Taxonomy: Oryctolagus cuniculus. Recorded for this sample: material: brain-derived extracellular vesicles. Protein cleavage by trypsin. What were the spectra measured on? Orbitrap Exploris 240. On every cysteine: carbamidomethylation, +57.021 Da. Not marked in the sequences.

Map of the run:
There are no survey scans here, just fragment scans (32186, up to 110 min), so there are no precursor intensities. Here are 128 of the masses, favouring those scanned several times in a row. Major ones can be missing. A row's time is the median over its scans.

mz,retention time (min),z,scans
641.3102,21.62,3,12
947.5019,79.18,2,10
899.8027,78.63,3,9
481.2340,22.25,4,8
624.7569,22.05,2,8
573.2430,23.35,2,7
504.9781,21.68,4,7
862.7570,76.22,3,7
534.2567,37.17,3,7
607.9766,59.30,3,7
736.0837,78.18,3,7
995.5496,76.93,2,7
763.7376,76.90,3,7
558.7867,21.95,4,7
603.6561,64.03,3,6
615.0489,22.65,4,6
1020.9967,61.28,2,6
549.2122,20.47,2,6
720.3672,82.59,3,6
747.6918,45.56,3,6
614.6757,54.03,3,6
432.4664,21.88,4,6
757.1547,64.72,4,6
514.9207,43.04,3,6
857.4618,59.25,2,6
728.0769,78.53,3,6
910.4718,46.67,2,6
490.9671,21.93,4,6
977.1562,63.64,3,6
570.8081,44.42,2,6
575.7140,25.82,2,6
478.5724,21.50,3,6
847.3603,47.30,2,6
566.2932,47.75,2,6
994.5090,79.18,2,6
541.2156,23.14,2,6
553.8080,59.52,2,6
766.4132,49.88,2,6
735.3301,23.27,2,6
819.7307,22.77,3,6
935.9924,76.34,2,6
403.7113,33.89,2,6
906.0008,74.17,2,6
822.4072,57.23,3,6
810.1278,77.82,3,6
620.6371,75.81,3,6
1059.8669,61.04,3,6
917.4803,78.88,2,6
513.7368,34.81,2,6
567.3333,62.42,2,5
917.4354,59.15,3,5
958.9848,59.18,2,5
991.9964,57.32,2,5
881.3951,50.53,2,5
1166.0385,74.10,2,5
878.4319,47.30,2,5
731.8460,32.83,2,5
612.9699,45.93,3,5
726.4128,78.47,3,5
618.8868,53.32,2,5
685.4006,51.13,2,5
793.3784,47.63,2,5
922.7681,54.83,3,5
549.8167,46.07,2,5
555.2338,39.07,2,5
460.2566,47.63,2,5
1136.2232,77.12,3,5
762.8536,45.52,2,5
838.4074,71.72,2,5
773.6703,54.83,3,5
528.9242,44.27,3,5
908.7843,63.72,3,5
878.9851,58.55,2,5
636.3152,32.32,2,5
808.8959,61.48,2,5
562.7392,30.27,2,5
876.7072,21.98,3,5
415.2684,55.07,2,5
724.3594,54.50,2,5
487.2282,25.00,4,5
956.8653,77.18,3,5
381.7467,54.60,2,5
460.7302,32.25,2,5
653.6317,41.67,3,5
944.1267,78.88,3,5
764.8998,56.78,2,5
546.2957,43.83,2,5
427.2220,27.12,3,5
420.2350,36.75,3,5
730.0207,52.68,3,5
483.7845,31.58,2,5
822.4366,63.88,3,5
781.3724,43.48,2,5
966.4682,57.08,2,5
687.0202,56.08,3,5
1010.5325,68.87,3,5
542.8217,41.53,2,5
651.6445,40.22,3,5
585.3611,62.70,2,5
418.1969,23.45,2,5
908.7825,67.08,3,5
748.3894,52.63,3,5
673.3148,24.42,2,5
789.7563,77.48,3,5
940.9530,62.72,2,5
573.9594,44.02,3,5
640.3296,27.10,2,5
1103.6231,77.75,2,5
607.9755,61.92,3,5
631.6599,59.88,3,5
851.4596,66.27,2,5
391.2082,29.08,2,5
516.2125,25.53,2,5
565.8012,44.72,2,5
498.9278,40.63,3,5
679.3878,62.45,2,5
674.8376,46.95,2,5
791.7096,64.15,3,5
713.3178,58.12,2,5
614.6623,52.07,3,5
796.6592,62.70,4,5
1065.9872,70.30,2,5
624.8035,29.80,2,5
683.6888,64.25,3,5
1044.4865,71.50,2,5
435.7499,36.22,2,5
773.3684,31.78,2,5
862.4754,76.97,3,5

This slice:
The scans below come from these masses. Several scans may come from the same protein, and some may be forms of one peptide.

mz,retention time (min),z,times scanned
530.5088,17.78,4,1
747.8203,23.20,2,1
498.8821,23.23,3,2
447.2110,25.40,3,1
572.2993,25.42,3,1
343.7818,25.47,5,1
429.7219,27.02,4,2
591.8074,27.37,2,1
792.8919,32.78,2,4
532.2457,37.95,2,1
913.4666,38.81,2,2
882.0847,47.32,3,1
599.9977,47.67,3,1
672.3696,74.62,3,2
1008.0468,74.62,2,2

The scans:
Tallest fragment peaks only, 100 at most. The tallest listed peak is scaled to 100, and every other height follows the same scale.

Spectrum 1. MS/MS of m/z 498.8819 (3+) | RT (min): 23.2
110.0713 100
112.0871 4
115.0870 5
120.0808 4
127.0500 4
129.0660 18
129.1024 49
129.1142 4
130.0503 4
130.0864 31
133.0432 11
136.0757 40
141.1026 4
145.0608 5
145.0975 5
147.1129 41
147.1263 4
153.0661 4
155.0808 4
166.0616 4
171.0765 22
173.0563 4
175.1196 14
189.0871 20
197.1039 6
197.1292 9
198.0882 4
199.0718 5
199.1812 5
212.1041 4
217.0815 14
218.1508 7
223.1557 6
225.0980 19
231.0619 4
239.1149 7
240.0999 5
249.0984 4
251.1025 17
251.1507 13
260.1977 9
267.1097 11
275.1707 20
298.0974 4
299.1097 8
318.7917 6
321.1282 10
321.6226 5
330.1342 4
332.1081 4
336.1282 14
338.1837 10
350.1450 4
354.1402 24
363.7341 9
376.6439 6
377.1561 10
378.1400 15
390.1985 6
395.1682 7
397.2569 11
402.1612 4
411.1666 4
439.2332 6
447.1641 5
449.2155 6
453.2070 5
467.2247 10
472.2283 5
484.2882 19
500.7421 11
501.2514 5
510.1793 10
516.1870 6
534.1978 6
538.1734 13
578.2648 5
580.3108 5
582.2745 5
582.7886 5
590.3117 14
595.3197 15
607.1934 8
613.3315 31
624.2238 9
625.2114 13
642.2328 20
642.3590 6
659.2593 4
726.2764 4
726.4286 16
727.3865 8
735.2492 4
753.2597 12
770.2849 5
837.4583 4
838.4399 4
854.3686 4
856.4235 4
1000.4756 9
Leading candidate: TDDYGSEHTVDGAK
How sure: very high
Source protein: Carbonic anhydrase 1 (CA1, P07452)
Annotation: 110.0713 = immonium H; 129.1024 = y1-H2O; 130.0864 = y1-NH3; 136.0757 = immonium Y; 147.1129 = y1; 189.0871 = a2; 199.0718 = b2-H2O; 217.0815 = b2; 218.1508 = y2; 275.1707 = y3; 332.1081 = b3; 336.1282 = SEH-H2O internal; 338.1837 = HTV internal; 354.1402 = SEH internal; 390.1985 = y4; 453.2070 = HTVD internal; 467.2247 = EHTV internal; 472.2283 = y9++; 500.7421 = y10++; 582.2745 = y11++; 590.3117 = y6; 727.3865 = y7; 856.4235 = y8; 1000.4756 = y10

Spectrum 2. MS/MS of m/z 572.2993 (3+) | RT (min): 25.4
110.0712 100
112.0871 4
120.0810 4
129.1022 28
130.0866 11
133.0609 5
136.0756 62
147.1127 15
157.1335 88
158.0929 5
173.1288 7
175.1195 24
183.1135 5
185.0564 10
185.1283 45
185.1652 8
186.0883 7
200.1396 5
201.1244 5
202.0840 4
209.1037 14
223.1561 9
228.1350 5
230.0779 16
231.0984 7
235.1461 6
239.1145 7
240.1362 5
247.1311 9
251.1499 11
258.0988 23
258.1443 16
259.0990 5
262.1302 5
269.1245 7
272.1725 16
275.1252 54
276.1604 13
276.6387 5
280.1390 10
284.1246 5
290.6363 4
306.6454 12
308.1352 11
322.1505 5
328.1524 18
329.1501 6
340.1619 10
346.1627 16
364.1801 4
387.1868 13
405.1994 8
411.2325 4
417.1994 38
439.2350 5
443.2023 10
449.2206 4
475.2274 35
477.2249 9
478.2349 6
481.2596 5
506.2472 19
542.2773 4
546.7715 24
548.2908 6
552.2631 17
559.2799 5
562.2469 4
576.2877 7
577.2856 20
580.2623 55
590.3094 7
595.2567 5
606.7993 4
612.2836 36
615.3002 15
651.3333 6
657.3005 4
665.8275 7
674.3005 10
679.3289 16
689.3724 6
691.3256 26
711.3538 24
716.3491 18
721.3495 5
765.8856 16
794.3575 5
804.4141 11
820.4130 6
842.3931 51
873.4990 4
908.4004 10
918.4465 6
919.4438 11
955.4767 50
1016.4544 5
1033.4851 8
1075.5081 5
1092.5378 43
Leading candidate: ALVTTHHLMVHGNER
How sure: very high
Source protein: Clathrin coat assembly protein AP180 (SNAP91, G1SCY1)
Annotation: 110.0712 = immonium H; 112.0871 = immonium R-NH3; 157.1335 = a2; 158.0929 = y1-NH3; 173.1288 = VT-CO internal; 175.1195 = y1; 183.1135 = VT-H2O internal; 185.1283 = b2; 201.1244 = VT internal; 223.1561 = HL-CO internal; 239.1145 = TH internal; 247.1311 = HH-CO internal; 251.1499 = HL internal; 275.1252 = HH internal; 306.6454 = y5++; 322.1505 = TTH-H2O internal; 340.1619 = TTH internal; 475.2274 = y4; 481.2596 = HLMV internal; 546.7715 = y9++; 595.2567 = y5-NH3; 612.2836 = y5; 615.3002 = y10++; 665.8275 = y11++; 711.3538 = y6; 716.3491 = y12++; 765.8856 = y13++; 842.3931 = y7; 873.4990 = b8; 955.4767 = y8; 1075.5081 = y9-NH3; 1092.5378 = y9

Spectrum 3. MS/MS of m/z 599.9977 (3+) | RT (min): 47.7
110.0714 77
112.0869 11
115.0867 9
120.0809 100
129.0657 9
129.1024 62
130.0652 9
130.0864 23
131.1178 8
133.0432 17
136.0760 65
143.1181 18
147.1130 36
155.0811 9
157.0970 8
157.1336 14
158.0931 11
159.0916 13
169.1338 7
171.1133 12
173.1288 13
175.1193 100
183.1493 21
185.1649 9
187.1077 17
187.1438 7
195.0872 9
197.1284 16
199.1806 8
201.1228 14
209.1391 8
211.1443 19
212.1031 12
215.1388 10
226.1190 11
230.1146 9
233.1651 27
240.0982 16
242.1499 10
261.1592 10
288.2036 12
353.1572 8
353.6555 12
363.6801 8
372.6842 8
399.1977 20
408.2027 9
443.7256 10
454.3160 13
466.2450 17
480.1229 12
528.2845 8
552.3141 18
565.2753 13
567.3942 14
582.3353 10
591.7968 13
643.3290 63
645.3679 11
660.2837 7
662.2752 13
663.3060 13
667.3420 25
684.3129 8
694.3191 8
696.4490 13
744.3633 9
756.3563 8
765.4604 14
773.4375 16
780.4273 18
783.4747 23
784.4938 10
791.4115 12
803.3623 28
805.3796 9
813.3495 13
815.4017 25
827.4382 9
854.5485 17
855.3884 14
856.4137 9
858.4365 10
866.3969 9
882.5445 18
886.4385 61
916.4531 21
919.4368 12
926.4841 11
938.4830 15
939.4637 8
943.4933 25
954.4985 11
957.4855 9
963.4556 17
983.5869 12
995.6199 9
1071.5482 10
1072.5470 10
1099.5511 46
Leading candidate: RVVVIESVLCPSHFR
How sure: very high
Source protein: Actin-related protein 10 (ACTR10, G1SJJ2)
Annotation: 110.0714 = immonium H; 112.0869 = immonium R-NH3; 120.0809 = b2-NH3++; 133.0432 = immonium C(cam); 158.0931 = y1-NH3; 175.1193 = y1; 454.3160 = b4; 567.3942 = b5; 643.3290 = y5; 696.4490 = b6; 765.4604 = b7-H2O; 783.4747 = b7; 803.3623 = y6; 854.5485 = a8; 882.5445 = b8; 916.4531 = y7; 995.6199 = b9

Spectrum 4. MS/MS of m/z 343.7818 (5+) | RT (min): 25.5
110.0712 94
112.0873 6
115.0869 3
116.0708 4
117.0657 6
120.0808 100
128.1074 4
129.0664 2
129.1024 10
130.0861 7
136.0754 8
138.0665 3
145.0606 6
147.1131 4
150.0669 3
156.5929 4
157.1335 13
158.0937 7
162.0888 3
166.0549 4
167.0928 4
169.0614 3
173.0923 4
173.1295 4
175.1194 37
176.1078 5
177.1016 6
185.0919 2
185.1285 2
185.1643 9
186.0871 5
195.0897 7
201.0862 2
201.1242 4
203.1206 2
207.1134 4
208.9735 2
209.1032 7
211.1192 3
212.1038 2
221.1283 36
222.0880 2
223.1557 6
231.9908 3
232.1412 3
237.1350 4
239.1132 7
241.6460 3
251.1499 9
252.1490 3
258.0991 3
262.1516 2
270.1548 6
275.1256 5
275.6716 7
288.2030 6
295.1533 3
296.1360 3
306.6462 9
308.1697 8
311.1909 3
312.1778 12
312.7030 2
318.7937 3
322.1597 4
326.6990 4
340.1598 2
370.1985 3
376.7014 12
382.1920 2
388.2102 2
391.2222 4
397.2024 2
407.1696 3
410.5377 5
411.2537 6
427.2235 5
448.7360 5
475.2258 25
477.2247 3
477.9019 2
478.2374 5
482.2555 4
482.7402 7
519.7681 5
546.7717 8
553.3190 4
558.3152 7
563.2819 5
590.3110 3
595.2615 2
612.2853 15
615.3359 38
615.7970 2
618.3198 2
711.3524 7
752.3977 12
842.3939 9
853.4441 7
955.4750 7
The same neutral mass as scan 2, in a different charge state and at about the same time. The peaks in common include scan 2's y1, y4, y5, y5++, y6, y7, y8 and y9++.
Leading candidate: ALVTTHHLMVHGNER
How sure: very high
Source protein: Clathrin coat assembly protein AP180 (SNAP91, G1SCY1)
Annotation: 110.0712 = immonium H; 112.0873 = immonium R-NH3; 157.1335 = a2; 158.0937 = y1-NH3; 175.1194 = y1; 185.1285 = b2; 306.6462 = y5++; 312.1778 = b6++; 340.1598 = TTH internal; 382.1920 = HLM internal; 388.2102 = HHL internal; 410.5377 = y10+++; 475.2258 = y4; 477.9019 = y12+++; 478.2374 = y8++; 546.7717 = y9++; 595.2615 = y5-NH3; 612.2853 = y5; 711.3524 = y6; 842.3939 = y7; 955.4750 = y8
Apparently also in the isolation window: TFSGQTHGFVHR/4 at m/z 344.17, with 558.3152 = y4; 615.3359 = y5; 752.3977 = y6; 853.4441 = y7

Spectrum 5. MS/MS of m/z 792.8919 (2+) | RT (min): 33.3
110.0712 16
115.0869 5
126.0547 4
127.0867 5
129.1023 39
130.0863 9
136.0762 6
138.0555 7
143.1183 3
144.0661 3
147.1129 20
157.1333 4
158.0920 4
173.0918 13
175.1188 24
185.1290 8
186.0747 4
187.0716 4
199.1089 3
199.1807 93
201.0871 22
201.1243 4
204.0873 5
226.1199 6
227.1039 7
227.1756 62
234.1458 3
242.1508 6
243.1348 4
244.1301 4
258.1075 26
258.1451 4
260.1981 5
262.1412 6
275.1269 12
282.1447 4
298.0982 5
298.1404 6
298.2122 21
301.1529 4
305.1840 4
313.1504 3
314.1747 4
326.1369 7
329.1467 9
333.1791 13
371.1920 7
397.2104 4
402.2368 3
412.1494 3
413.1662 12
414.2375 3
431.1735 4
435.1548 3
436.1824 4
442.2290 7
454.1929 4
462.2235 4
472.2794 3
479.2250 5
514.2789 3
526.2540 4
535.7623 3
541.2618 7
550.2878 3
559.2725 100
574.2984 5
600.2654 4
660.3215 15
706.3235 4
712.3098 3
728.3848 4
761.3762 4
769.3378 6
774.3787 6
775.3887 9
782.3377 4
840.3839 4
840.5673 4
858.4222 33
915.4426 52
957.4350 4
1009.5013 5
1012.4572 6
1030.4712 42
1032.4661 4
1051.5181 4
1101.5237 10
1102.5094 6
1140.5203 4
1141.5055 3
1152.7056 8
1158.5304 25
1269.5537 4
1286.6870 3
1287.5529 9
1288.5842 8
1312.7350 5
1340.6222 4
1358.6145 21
Leading candidate: LLEAGDLEPEANDAK
How sure: low
Source protein: Gap junction protein (GJB3, G1SMT8), if the peptide is right
Annotation: 129.1023 = y1-H2O; 130.0863 = y1-NH3; 147.1129 = y1; 199.1807 = a2; 201.1243 = y2-NH3; 227.1756 = b2; 258.1075 = EAG internal; 298.1404 = PEA internal; 314.1747 = LEA internal; 333.1791 = y3; 371.1920 = LEAG internal; 1101.5237 = y10; 1140.5203 = y11-H2O; 1141.5055 = y11-NH3; 1158.5304 = y11; 1340.6222 = y13-H2O; 1358.6145 = y13

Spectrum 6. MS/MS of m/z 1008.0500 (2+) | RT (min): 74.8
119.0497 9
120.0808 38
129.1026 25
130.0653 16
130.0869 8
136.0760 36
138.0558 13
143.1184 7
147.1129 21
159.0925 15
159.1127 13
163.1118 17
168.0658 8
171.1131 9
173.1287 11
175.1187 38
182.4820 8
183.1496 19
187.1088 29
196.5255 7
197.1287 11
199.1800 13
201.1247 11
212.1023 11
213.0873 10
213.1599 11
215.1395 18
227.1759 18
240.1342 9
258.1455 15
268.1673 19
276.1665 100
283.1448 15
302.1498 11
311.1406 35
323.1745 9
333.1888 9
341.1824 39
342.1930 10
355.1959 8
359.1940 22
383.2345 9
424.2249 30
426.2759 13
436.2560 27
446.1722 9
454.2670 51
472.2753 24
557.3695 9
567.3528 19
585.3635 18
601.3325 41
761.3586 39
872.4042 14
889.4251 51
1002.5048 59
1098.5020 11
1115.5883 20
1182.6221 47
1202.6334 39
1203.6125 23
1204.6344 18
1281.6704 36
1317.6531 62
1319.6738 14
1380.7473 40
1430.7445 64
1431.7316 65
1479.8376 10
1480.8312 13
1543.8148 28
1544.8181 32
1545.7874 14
Leading candidate: SVATLILDSLIQCPIDTR
How sure: very high
Source protein: Actin-related protein 10 (ACTR10, G1SJJ2)
Annotation: 143.1184 = VA-CO internal; 159.1127 = a2; 171.1131 = VA internal; 173.1287 = SL-CO internal; 175.1187 = y1; 187.1088 = b2; 197.1287 = TL-H2O internal; 199.1800 = LI-CO internal; 201.1247 = SL internal; 215.1395 = TL internal; 227.1759 = LI internal; 240.1342 = b3-H2O; 258.1455 = b3; 276.1665 = y2; 341.1824 = b4-H2O; 359.1940 = b4; 454.2670 = b5-H2O; 472.2753 = b5; 557.3695 = a6; 567.3528 = b6-H2O; 585.3635 = b6; 601.3325 = y5; 761.3586 = y6; 872.4042 = y7-NH3; 889.4251 = y7; 1002.5048 = y8; 1115.5883 = y9; 1202.6334 = y10; 1317.6531 = y11; 1430.7445 = y12; 1543.8148 = y13; 1544.8181 = y13 iso1

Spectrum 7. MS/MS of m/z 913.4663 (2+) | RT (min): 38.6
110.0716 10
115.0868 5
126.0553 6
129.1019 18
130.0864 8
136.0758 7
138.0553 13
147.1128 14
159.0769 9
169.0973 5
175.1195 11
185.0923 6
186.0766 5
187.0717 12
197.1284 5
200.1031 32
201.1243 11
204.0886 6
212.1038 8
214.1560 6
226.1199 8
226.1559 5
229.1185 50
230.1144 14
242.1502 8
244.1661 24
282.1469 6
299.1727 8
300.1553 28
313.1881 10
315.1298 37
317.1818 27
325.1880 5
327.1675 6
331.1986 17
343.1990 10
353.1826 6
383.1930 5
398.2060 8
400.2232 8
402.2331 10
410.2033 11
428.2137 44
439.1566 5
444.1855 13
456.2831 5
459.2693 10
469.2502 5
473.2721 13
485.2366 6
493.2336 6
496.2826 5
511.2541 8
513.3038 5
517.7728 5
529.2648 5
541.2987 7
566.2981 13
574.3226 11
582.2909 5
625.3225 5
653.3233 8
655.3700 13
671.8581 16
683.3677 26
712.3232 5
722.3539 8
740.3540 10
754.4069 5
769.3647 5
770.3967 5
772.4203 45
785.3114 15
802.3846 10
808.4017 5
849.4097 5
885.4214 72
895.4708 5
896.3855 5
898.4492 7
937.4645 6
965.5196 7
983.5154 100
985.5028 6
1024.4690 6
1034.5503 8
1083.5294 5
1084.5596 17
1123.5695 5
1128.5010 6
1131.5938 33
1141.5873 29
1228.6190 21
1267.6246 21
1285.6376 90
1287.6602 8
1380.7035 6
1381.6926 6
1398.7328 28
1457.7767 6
Leading candidate: IDAQLGSGTPNPTTAASPK
How sure: very high
Source protein: NAD-dependent protein deacetylase sirtuin-2 (SIRT2, G1TWQ3)
Annotation: 129.1019 = y1-H2O; 130.0864 = y1-NH3; 147.1128 = y1; 159.0769 = GT internal; 185.0923 = SP internal; 187.0717 = DA internal; 200.1031 = AQ internal; 201.1243 = a2; 212.1038 = PN internal; 214.1560 = QL-CO internal; 226.1559 = y2-H2O; 229.1185 = b2; 230.1144 = AAS internal; 242.1502 = QL internal; 244.1661 = y2; 282.1469 = b3-H2O; 299.1727 = QLG internal; 300.1553 = b3; 313.1881 = y3-H2O; 315.1298 = DAQ internal; 327.1675 = AASP internal; 331.1986 = y3; 402.2331 = y4; 410.2033 = b4-H2O; 428.2137 = b4; 473.2721 = y5; 511.2541 = PNPTT internal; 513.3038 = a5; 529.2648 = PTTAAS internal; 541.2987 = b5; 574.3226 = y6; 582.2909 = PNPTTA internal; 754.4069 = y8-H2O; 772.4203 = y8; 983.5154 = y10; 1084.5596 = y11; 1123.5695 = y12-H2O; 1141.5873 = y12; 1228.6190 = y13; 1267.6246 = y14-H2O; 1285.6376 = y14; 1380.7035 = y15-H2O; 1381.6926 = y15-NH3; 1398.7328 = y15

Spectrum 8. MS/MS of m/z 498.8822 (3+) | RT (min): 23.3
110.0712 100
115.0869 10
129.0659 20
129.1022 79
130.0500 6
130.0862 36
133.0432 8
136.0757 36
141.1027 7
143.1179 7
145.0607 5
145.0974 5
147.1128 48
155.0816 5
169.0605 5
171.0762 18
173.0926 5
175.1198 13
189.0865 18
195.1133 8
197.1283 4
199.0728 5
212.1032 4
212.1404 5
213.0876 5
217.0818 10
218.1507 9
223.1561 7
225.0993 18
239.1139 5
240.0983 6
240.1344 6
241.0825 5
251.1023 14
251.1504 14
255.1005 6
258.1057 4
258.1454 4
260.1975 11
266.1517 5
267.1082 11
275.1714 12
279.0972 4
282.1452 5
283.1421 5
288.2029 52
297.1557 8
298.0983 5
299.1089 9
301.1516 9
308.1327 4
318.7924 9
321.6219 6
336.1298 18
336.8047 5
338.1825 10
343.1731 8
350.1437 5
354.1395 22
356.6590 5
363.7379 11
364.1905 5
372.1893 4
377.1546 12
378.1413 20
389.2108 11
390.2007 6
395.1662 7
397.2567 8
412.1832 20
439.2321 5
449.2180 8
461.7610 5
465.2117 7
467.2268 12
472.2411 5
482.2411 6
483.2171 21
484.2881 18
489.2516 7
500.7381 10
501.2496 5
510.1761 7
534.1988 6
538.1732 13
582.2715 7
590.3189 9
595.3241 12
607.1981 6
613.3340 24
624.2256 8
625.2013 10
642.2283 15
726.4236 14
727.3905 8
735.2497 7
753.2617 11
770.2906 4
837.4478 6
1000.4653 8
The same precursor as scan 1 and at about the same time. The peaks in common include scan 1's y1, y2, y3, y4, y6, y10, y10++ and y11++.
Leading candidate: TDDYGSEHTVDGAK
How sure: very high
Source protein: Carbonic anhydrase 1 (CA1, P07452)
Annotation: 110.0712 = immonium H; 129.1022 = y1-H2O; 130.0862 = y1-NH3; 136.0757 = immonium Y; 147.1128 = y1; 189.0865 = a2; 199.0728 = b2-H2O; 217.0818 = b2; 218.1507 = y2; 258.1454 = y3-NH3; 275.1714 = y3; 336.1298 = SEH-H2O internal; 338.1825 = HTV internal; 354.1395 = SEH internal; 364.1905 = y7++; 372.1893 = y4-H2O; 390.2007 = y4; 467.2268 = EHTV internal; 472.2411 = y5-NH3; 500.7381 = y10++; 582.2715 = y11++; 590.3189 = y6; 1000.4653 = y10

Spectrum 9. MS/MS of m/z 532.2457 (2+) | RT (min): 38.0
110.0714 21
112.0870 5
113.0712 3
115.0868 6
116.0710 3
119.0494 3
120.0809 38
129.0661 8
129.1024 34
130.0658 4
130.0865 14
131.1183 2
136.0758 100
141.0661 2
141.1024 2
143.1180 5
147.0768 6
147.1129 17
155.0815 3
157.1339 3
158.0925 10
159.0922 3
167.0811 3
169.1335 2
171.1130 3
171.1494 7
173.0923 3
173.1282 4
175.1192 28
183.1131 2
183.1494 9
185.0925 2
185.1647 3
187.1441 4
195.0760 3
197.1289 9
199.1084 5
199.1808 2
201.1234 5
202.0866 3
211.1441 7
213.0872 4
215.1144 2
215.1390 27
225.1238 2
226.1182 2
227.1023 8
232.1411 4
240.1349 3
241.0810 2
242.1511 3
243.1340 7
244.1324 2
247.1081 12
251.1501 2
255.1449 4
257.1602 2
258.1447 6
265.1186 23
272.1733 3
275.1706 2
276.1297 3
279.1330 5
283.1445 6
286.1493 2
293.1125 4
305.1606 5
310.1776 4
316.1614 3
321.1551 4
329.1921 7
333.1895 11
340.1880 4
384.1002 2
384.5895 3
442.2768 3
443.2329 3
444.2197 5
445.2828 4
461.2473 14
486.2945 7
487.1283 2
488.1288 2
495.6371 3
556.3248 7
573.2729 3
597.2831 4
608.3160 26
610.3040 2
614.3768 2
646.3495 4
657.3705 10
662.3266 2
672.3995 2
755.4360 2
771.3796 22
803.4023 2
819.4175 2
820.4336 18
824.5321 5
Leading candidate: EYYFQTGR
How sure: very high
Source protein: Actin-related protein 10 (ACTR10, G1SJJ2)
Annotation: 112.0870 = immonium R-NH3; 120.0809 = immonium F; 136.0758 = immonium Y; 158.0925 = y1-NH3; 175.1192 = y1; 215.1144 = y2-NH3; 232.1411 = y2; 265.1186 = a2; 293.1125 = b2; 316.1614 = y3-NH3; 333.1895 = y3; 443.2329 = y4-H2O; 444.2197 = y4-NH3; 461.2473 = y4; 608.3160 = y5; 771.3796 = y6

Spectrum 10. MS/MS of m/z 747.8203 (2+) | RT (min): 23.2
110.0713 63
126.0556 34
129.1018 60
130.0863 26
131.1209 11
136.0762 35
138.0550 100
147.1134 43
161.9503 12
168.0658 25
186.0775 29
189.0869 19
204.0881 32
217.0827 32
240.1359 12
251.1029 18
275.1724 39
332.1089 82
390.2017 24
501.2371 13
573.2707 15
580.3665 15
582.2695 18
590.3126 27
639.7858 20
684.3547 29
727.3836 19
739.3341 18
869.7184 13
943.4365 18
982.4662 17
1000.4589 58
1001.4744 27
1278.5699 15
Same neutral mass as scan 8, in a different charge state and at about the same time. Shared peaks include that scan's b2, y1, y3, y4, y6, y10 and y11++.
Leading candidate: TDDYGSEHTVDGAK
How sure: very high
Source protein: Carbonic anhydrase 1 (CA1, P07452)
Annotation: 110.0713 = immonium H; 129.1018 = y1-H2O; 130.0863 = y1-NH3; 136.0762 = immonium Y; 147.1134 = y1; 189.0869 = a2; 217.0827 = b2; 275.1724 = y3; 332.1089 = b3; 390.2017 = y4; 573.2707 = y11-H2O++; 582.2695 = y11++; 590.3126 = y6; 639.7858 = y12++; 727.3836 = y7; 943.4365 = y9; 982.4662 = y10-H2O; 1000.4589 = y10; 1278.5699 = y12

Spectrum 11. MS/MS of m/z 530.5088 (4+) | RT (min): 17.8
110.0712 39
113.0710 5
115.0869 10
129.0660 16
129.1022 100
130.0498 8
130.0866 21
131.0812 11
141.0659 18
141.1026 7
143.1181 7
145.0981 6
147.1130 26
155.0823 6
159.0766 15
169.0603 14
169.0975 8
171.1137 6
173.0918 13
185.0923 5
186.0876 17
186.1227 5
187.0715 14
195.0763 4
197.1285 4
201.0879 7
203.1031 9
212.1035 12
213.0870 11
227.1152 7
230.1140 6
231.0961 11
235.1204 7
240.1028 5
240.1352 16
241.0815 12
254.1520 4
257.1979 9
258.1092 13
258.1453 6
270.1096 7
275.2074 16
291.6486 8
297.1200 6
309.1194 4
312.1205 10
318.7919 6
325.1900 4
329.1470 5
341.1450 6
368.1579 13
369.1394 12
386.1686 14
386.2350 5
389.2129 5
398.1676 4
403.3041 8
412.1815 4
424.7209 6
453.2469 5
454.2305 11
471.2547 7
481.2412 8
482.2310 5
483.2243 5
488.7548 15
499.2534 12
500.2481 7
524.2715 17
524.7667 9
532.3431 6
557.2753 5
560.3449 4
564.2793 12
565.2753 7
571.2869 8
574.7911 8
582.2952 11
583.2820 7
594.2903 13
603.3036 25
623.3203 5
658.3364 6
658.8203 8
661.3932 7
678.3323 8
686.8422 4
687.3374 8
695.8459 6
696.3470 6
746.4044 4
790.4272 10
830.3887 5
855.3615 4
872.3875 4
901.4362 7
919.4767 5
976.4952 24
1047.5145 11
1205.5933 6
Leading candidate: QEAGITEGQGTAGEEEEKKK
How sure: very high
Source protein: Density-regulated protein (DENR, G1SUK5)
Annotation: 129.1022 = y1-H2O; 130.0866 = y1-NH3; 147.1130 = y1; 230.1140 = a2; 241.0815 = b2-NH3; 257.1979 = y2-H2O; 258.1092 = b2; 275.2074 = y2; 312.1205 = b3-NH3; 329.1470 = b3; 368.1579 = b4-H2O; 369.1394 = b4-NH3; 386.1686 = b4; 403.3041 = y3; 471.2547 = a5; 481.2412 = b5-H2O; 482.2310 = b5-NH3; 488.7548 = y8++; 499.2534 = b5; 524.2715 = y9++; 532.3431 = y4; 574.7911 = y10++; 582.2952 = b6-H2O; 583.2820 = b6-NH3; 603.3036 = y11++; 658.3364 = y12-H2O++; 658.8203 = y12-NH3++; 661.3932 = y5; 686.8422 = y13-H2O++; 687.3374 = y13-NH3++; 695.8459 = y13++; 696.3470 = y13++ iso1; 790.4272 = y6; 919.4767 = y7; 976.4952 = y8; 1205.5933 = y11

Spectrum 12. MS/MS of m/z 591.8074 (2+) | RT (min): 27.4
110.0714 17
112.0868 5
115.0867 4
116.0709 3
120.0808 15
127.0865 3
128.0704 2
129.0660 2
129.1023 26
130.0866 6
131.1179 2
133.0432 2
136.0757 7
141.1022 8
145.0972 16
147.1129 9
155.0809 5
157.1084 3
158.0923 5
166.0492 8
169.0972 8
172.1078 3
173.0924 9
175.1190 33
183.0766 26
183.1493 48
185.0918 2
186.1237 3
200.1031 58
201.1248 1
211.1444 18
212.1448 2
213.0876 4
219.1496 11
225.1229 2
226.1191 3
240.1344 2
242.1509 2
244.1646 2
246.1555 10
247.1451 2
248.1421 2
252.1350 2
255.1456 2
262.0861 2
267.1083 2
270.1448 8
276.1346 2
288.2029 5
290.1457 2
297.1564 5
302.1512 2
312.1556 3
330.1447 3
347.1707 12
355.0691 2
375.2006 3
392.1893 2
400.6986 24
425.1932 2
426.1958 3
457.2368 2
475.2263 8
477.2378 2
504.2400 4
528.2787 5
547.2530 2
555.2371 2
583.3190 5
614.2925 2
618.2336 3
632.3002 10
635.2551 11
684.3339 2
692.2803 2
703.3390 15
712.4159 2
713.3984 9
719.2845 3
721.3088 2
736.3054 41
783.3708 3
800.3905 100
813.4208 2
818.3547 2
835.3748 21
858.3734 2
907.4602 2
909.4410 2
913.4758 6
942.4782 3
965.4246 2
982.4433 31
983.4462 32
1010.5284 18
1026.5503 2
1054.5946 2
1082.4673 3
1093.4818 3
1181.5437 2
Leading candidate: TAPLPAQEEAR
How sure: very high
Source protein: NAD-dependent protein deacetylase sirtuin-2 (SIRT2, G1TWQ3)
Annotation: 112.0868 = immonium R-NH3; 145.0972 = a2; 155.0809 = b2-H2O; 157.1084 = y1-H2O; 158.0923 = y1-NH3; 173.0924 = b2; 175.1190 = y1; 242.1509 = a3; 246.1555 = y2; 252.1350 = b3-H2O; 270.1448 = b3; 297.1564 = PAQ internal; 375.2006 = y3; 392.1893 = y7-NH3++; 400.6986 = y7++; 426.1958 = PAQE internal; 457.2368 = y8++; 504.2400 = y4; 555.2371 = PAQEE internal; 614.2925 = y5-H2O; 632.3002 = y5; 703.3390 = y6; 783.3708 = y7-NH3; 800.3905 = y7; 913.4758 = y8; 1010.5284 = y9
Apparently also in the isolation window: AQFVTCGQDR/2 at m/z 591.27, with 200.1031 = b2; 290.1457 = y2; 347.1707 = b3; 475.2263 = y4; 635.2551 = y5; 736.3054 = y6; 835.3748 = y7; 982.4433 = y8

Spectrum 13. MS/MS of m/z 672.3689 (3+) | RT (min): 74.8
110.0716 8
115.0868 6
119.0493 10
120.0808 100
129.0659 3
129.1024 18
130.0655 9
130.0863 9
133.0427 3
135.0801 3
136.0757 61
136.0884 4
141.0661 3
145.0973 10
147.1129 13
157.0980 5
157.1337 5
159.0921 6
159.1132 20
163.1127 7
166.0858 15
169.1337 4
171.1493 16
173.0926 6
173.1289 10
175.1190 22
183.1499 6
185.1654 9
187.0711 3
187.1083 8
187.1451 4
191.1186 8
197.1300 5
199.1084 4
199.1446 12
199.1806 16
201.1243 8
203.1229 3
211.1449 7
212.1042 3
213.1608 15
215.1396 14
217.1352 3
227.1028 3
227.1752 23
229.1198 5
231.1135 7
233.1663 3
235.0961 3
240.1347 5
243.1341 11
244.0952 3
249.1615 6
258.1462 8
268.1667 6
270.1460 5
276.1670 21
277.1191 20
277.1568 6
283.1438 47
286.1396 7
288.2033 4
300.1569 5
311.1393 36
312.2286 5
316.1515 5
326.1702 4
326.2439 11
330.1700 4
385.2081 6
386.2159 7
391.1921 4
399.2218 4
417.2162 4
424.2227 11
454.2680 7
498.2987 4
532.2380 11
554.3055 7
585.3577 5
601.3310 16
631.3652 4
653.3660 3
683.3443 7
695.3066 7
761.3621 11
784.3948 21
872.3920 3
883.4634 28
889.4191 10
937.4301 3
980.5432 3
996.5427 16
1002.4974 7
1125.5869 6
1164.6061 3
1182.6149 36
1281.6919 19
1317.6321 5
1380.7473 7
Same neutral mass as scan 6, at another charge and at about the same time. The peaks in common include that scan's b6, y1, y2, y5, y6, y7, y8 and y11.
Leading candidate: SVATLILDSLIQCPIDTR
How sure: high
Source protein: Actin-related protein 10 (ACTR10, G1SJJ2)
Annotation: 133.0427 = immonium C(cam); 159.1132 = a2; 175.1190 = y1; 187.1083 = b2; 240.1347 = b3-H2O; 258.1462 = b3; 276.1670 = y2; 391.1921 = y3; 454.2680 = b5-H2O; 585.3577 = b6; 601.3310 = y5; 761.3621 = y6; 872.3920 = y7-NH3; 889.4191 = y7; 1002.4974 = y8; 1317.6321 = y11

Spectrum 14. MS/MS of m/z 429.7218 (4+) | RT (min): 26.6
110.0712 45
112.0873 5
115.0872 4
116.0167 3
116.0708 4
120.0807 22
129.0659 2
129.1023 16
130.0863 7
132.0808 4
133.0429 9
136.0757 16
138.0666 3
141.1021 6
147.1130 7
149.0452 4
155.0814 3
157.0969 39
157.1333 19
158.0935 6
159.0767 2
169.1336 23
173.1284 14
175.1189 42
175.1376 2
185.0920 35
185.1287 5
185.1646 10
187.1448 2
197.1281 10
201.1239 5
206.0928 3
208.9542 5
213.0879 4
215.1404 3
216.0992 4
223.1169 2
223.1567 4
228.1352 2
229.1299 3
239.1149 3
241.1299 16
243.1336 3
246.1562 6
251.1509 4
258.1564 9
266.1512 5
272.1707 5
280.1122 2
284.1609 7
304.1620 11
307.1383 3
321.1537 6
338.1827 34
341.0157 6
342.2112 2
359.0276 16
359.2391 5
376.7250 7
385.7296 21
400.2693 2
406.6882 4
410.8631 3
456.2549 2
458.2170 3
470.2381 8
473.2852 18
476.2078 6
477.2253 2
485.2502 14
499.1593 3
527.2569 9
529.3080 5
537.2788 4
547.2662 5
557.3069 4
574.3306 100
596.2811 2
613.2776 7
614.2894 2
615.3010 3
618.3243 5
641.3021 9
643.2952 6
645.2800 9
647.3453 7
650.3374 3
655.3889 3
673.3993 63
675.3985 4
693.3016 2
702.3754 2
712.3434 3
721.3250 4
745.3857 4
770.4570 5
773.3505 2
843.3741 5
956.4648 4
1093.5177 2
Relative to scan 2, this peptide measures about 0.98 Da heavier. The peaks in common include that scan's b2 and y1. Shifted by that mass, divided by the ion's charge: that scan's y4 to 476.2078, y5 to 613.2776, y5++ to 307.1383, y6 to 712.3434, y7 to 843.3741.
Leading candidate: ALVTTHHLMVHGN[+0.9840]ER
How sure: high
Source protein: Clathrin coat assembly protein AP180 (SNAP91, G1SCY1)
Annotation: 110.0712 = immonium H; 112.0873 = immonium R-NH3; 157.1333 = a2; 158.0935 = y1-NH3; 175.1189 = y1; 185.1287 = b2; 304.1620 = y2; 307.1383 = y5++; 410.8631 = y10+++; 476.2078 = y4; 547.2662 = y9++; 613.2776 = y5; 712.3434 = y6; 843.3741 = y7; 956.4648 = y8; 1093.5177 = y9

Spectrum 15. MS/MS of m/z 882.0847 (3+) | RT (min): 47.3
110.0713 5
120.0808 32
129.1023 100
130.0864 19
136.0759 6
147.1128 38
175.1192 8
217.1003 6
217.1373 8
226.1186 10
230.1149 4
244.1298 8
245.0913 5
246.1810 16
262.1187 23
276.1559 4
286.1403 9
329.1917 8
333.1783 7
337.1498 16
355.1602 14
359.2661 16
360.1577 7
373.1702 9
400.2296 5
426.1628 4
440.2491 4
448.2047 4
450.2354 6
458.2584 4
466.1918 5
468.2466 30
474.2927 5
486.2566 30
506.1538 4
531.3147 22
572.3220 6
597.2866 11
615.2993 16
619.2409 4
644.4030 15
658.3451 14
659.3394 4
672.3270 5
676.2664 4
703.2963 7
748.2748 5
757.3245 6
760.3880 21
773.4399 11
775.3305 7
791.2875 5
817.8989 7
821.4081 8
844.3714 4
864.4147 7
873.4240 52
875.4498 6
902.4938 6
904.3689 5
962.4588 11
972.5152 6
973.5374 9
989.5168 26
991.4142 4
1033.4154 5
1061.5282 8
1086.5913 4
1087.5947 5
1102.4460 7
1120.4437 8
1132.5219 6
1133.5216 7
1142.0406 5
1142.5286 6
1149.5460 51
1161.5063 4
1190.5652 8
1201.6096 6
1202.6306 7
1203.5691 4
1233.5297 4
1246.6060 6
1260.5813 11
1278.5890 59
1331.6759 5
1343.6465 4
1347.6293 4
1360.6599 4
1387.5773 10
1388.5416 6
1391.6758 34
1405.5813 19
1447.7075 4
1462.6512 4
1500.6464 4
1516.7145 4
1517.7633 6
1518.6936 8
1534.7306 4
Leading candidate: FNVDGNSERPSPPPNVDYPLDGEK via the M+1 peak
How sure: high
Source protein: Actin-related protein 10 (ACTR10, G1SJJ2)
Annotation: 120.0808 = immonium F; 129.1023 = y1-H2O; 130.0864 = y1-NH3; 136.0759 = immonium Y; 147.1128 = y1; 245.0913 = b2-NH3; 262.1187 = b2; 276.1559 = y2; 286.1403 = LDG internal; 333.1783 = y3; 448.2047 = y4; 615.2993 = y11-NH3++; 658.3451 = y6; 672.3270 = y12++; 821.4081 = y7; 1132.5219 = y10-NH3; 1133.5216 = y21-NH3++; 1142.0406 = y21++; 1149.5460 = y10; 1246.6060 = y11; 1343.6465 = y12

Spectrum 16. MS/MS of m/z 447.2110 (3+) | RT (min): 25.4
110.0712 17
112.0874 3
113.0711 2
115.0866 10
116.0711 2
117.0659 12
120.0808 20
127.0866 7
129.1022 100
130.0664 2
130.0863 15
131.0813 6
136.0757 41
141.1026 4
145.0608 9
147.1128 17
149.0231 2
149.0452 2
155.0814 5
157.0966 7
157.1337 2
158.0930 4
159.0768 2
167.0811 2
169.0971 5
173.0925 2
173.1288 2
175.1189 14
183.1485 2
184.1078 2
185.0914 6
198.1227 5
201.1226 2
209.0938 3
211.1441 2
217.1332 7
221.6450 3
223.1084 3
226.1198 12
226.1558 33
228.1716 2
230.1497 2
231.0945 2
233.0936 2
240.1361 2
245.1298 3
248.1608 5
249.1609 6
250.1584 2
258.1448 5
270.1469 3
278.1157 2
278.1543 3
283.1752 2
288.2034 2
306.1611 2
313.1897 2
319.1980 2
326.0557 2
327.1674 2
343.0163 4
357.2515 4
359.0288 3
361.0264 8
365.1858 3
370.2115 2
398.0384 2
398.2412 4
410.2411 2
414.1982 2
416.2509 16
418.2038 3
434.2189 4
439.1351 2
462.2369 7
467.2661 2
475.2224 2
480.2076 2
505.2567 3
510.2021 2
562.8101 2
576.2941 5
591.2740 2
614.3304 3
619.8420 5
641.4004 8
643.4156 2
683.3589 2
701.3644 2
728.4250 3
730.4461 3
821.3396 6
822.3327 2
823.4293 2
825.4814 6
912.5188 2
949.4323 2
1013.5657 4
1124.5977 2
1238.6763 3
Leading candidate: LYNKDDEPSMK
How sure: very high
Source protein: Quinone oxidoreductase-like protein 1 (CRYZL1, G1SKL8)
Annotation: 129.1022 = y1-H2O; 130.0863 = y1-NH3; 136.0757 = immonium Y; 147.1128 = y1; 223.1084 = y4-NH3++; 249.1609 = a2; 278.1543 = y2; 365.1858 = y3; 462.2369 = y4; 475.2224 = y8++; 591.2740 = y5; 821.3396 = y7; 949.4323 = y8

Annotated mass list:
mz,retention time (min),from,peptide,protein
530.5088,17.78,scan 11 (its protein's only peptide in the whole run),QEAGITEGQGTAGEEEEKKK,DENR (rests on one peptide)
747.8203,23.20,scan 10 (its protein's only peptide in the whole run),TDDYGSEHTVDGAK,CA1 (rests on one peptide)
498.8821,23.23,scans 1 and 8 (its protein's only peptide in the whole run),TDDYGSEHTVDGAK,CA1 (rests on one peptide)
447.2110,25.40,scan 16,LYNKDDEPSMK,CRYZL1
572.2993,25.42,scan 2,ALVTTHHLMVHGNER,SNAP91
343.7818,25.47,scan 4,ALVTTHHLMVHGNER,SNAP91
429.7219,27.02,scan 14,ALVTTHHLMVHGN[+0.9840]ER,SNAP91
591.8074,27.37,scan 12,TAPLPAQEEAR,SIRT2
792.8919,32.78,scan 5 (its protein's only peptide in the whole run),LLEAGDLEPEANDAK (only a guess),"GJB3, if the peptide is right (rests on one peptide)"
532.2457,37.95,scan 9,EYYFQTGR,ACTR10
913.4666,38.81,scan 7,IDAQLGSGTPNPTTAASPK,SIRT2
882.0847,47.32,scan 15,FNVDGNSERPSPPPNVDYPLDGEK via the M+1 peak,ACTR10
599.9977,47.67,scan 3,RVVVIESVLCPSHFR,ACTR10
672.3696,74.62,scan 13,SVATLILDSLIQCPIDTR,ACTR10
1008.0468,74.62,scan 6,SVATLILDSLIQCPIDTR,ACTR10

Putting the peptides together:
- Scans 3, 6, 9, 13 and 15: 4 peptides of Actin-related protein 10 (ACTR10, G1SJJ2). These scans cover residues 227-241, 370-393, 418-435 and 515-522 of its 556 residues.
- Scans 7 and 12: 2 peptides of NAD-dependent protein deacetylase sirtuin-2 (SIRT2, G1TWQ3). These scans cover residues 408-437 of its 445 residues.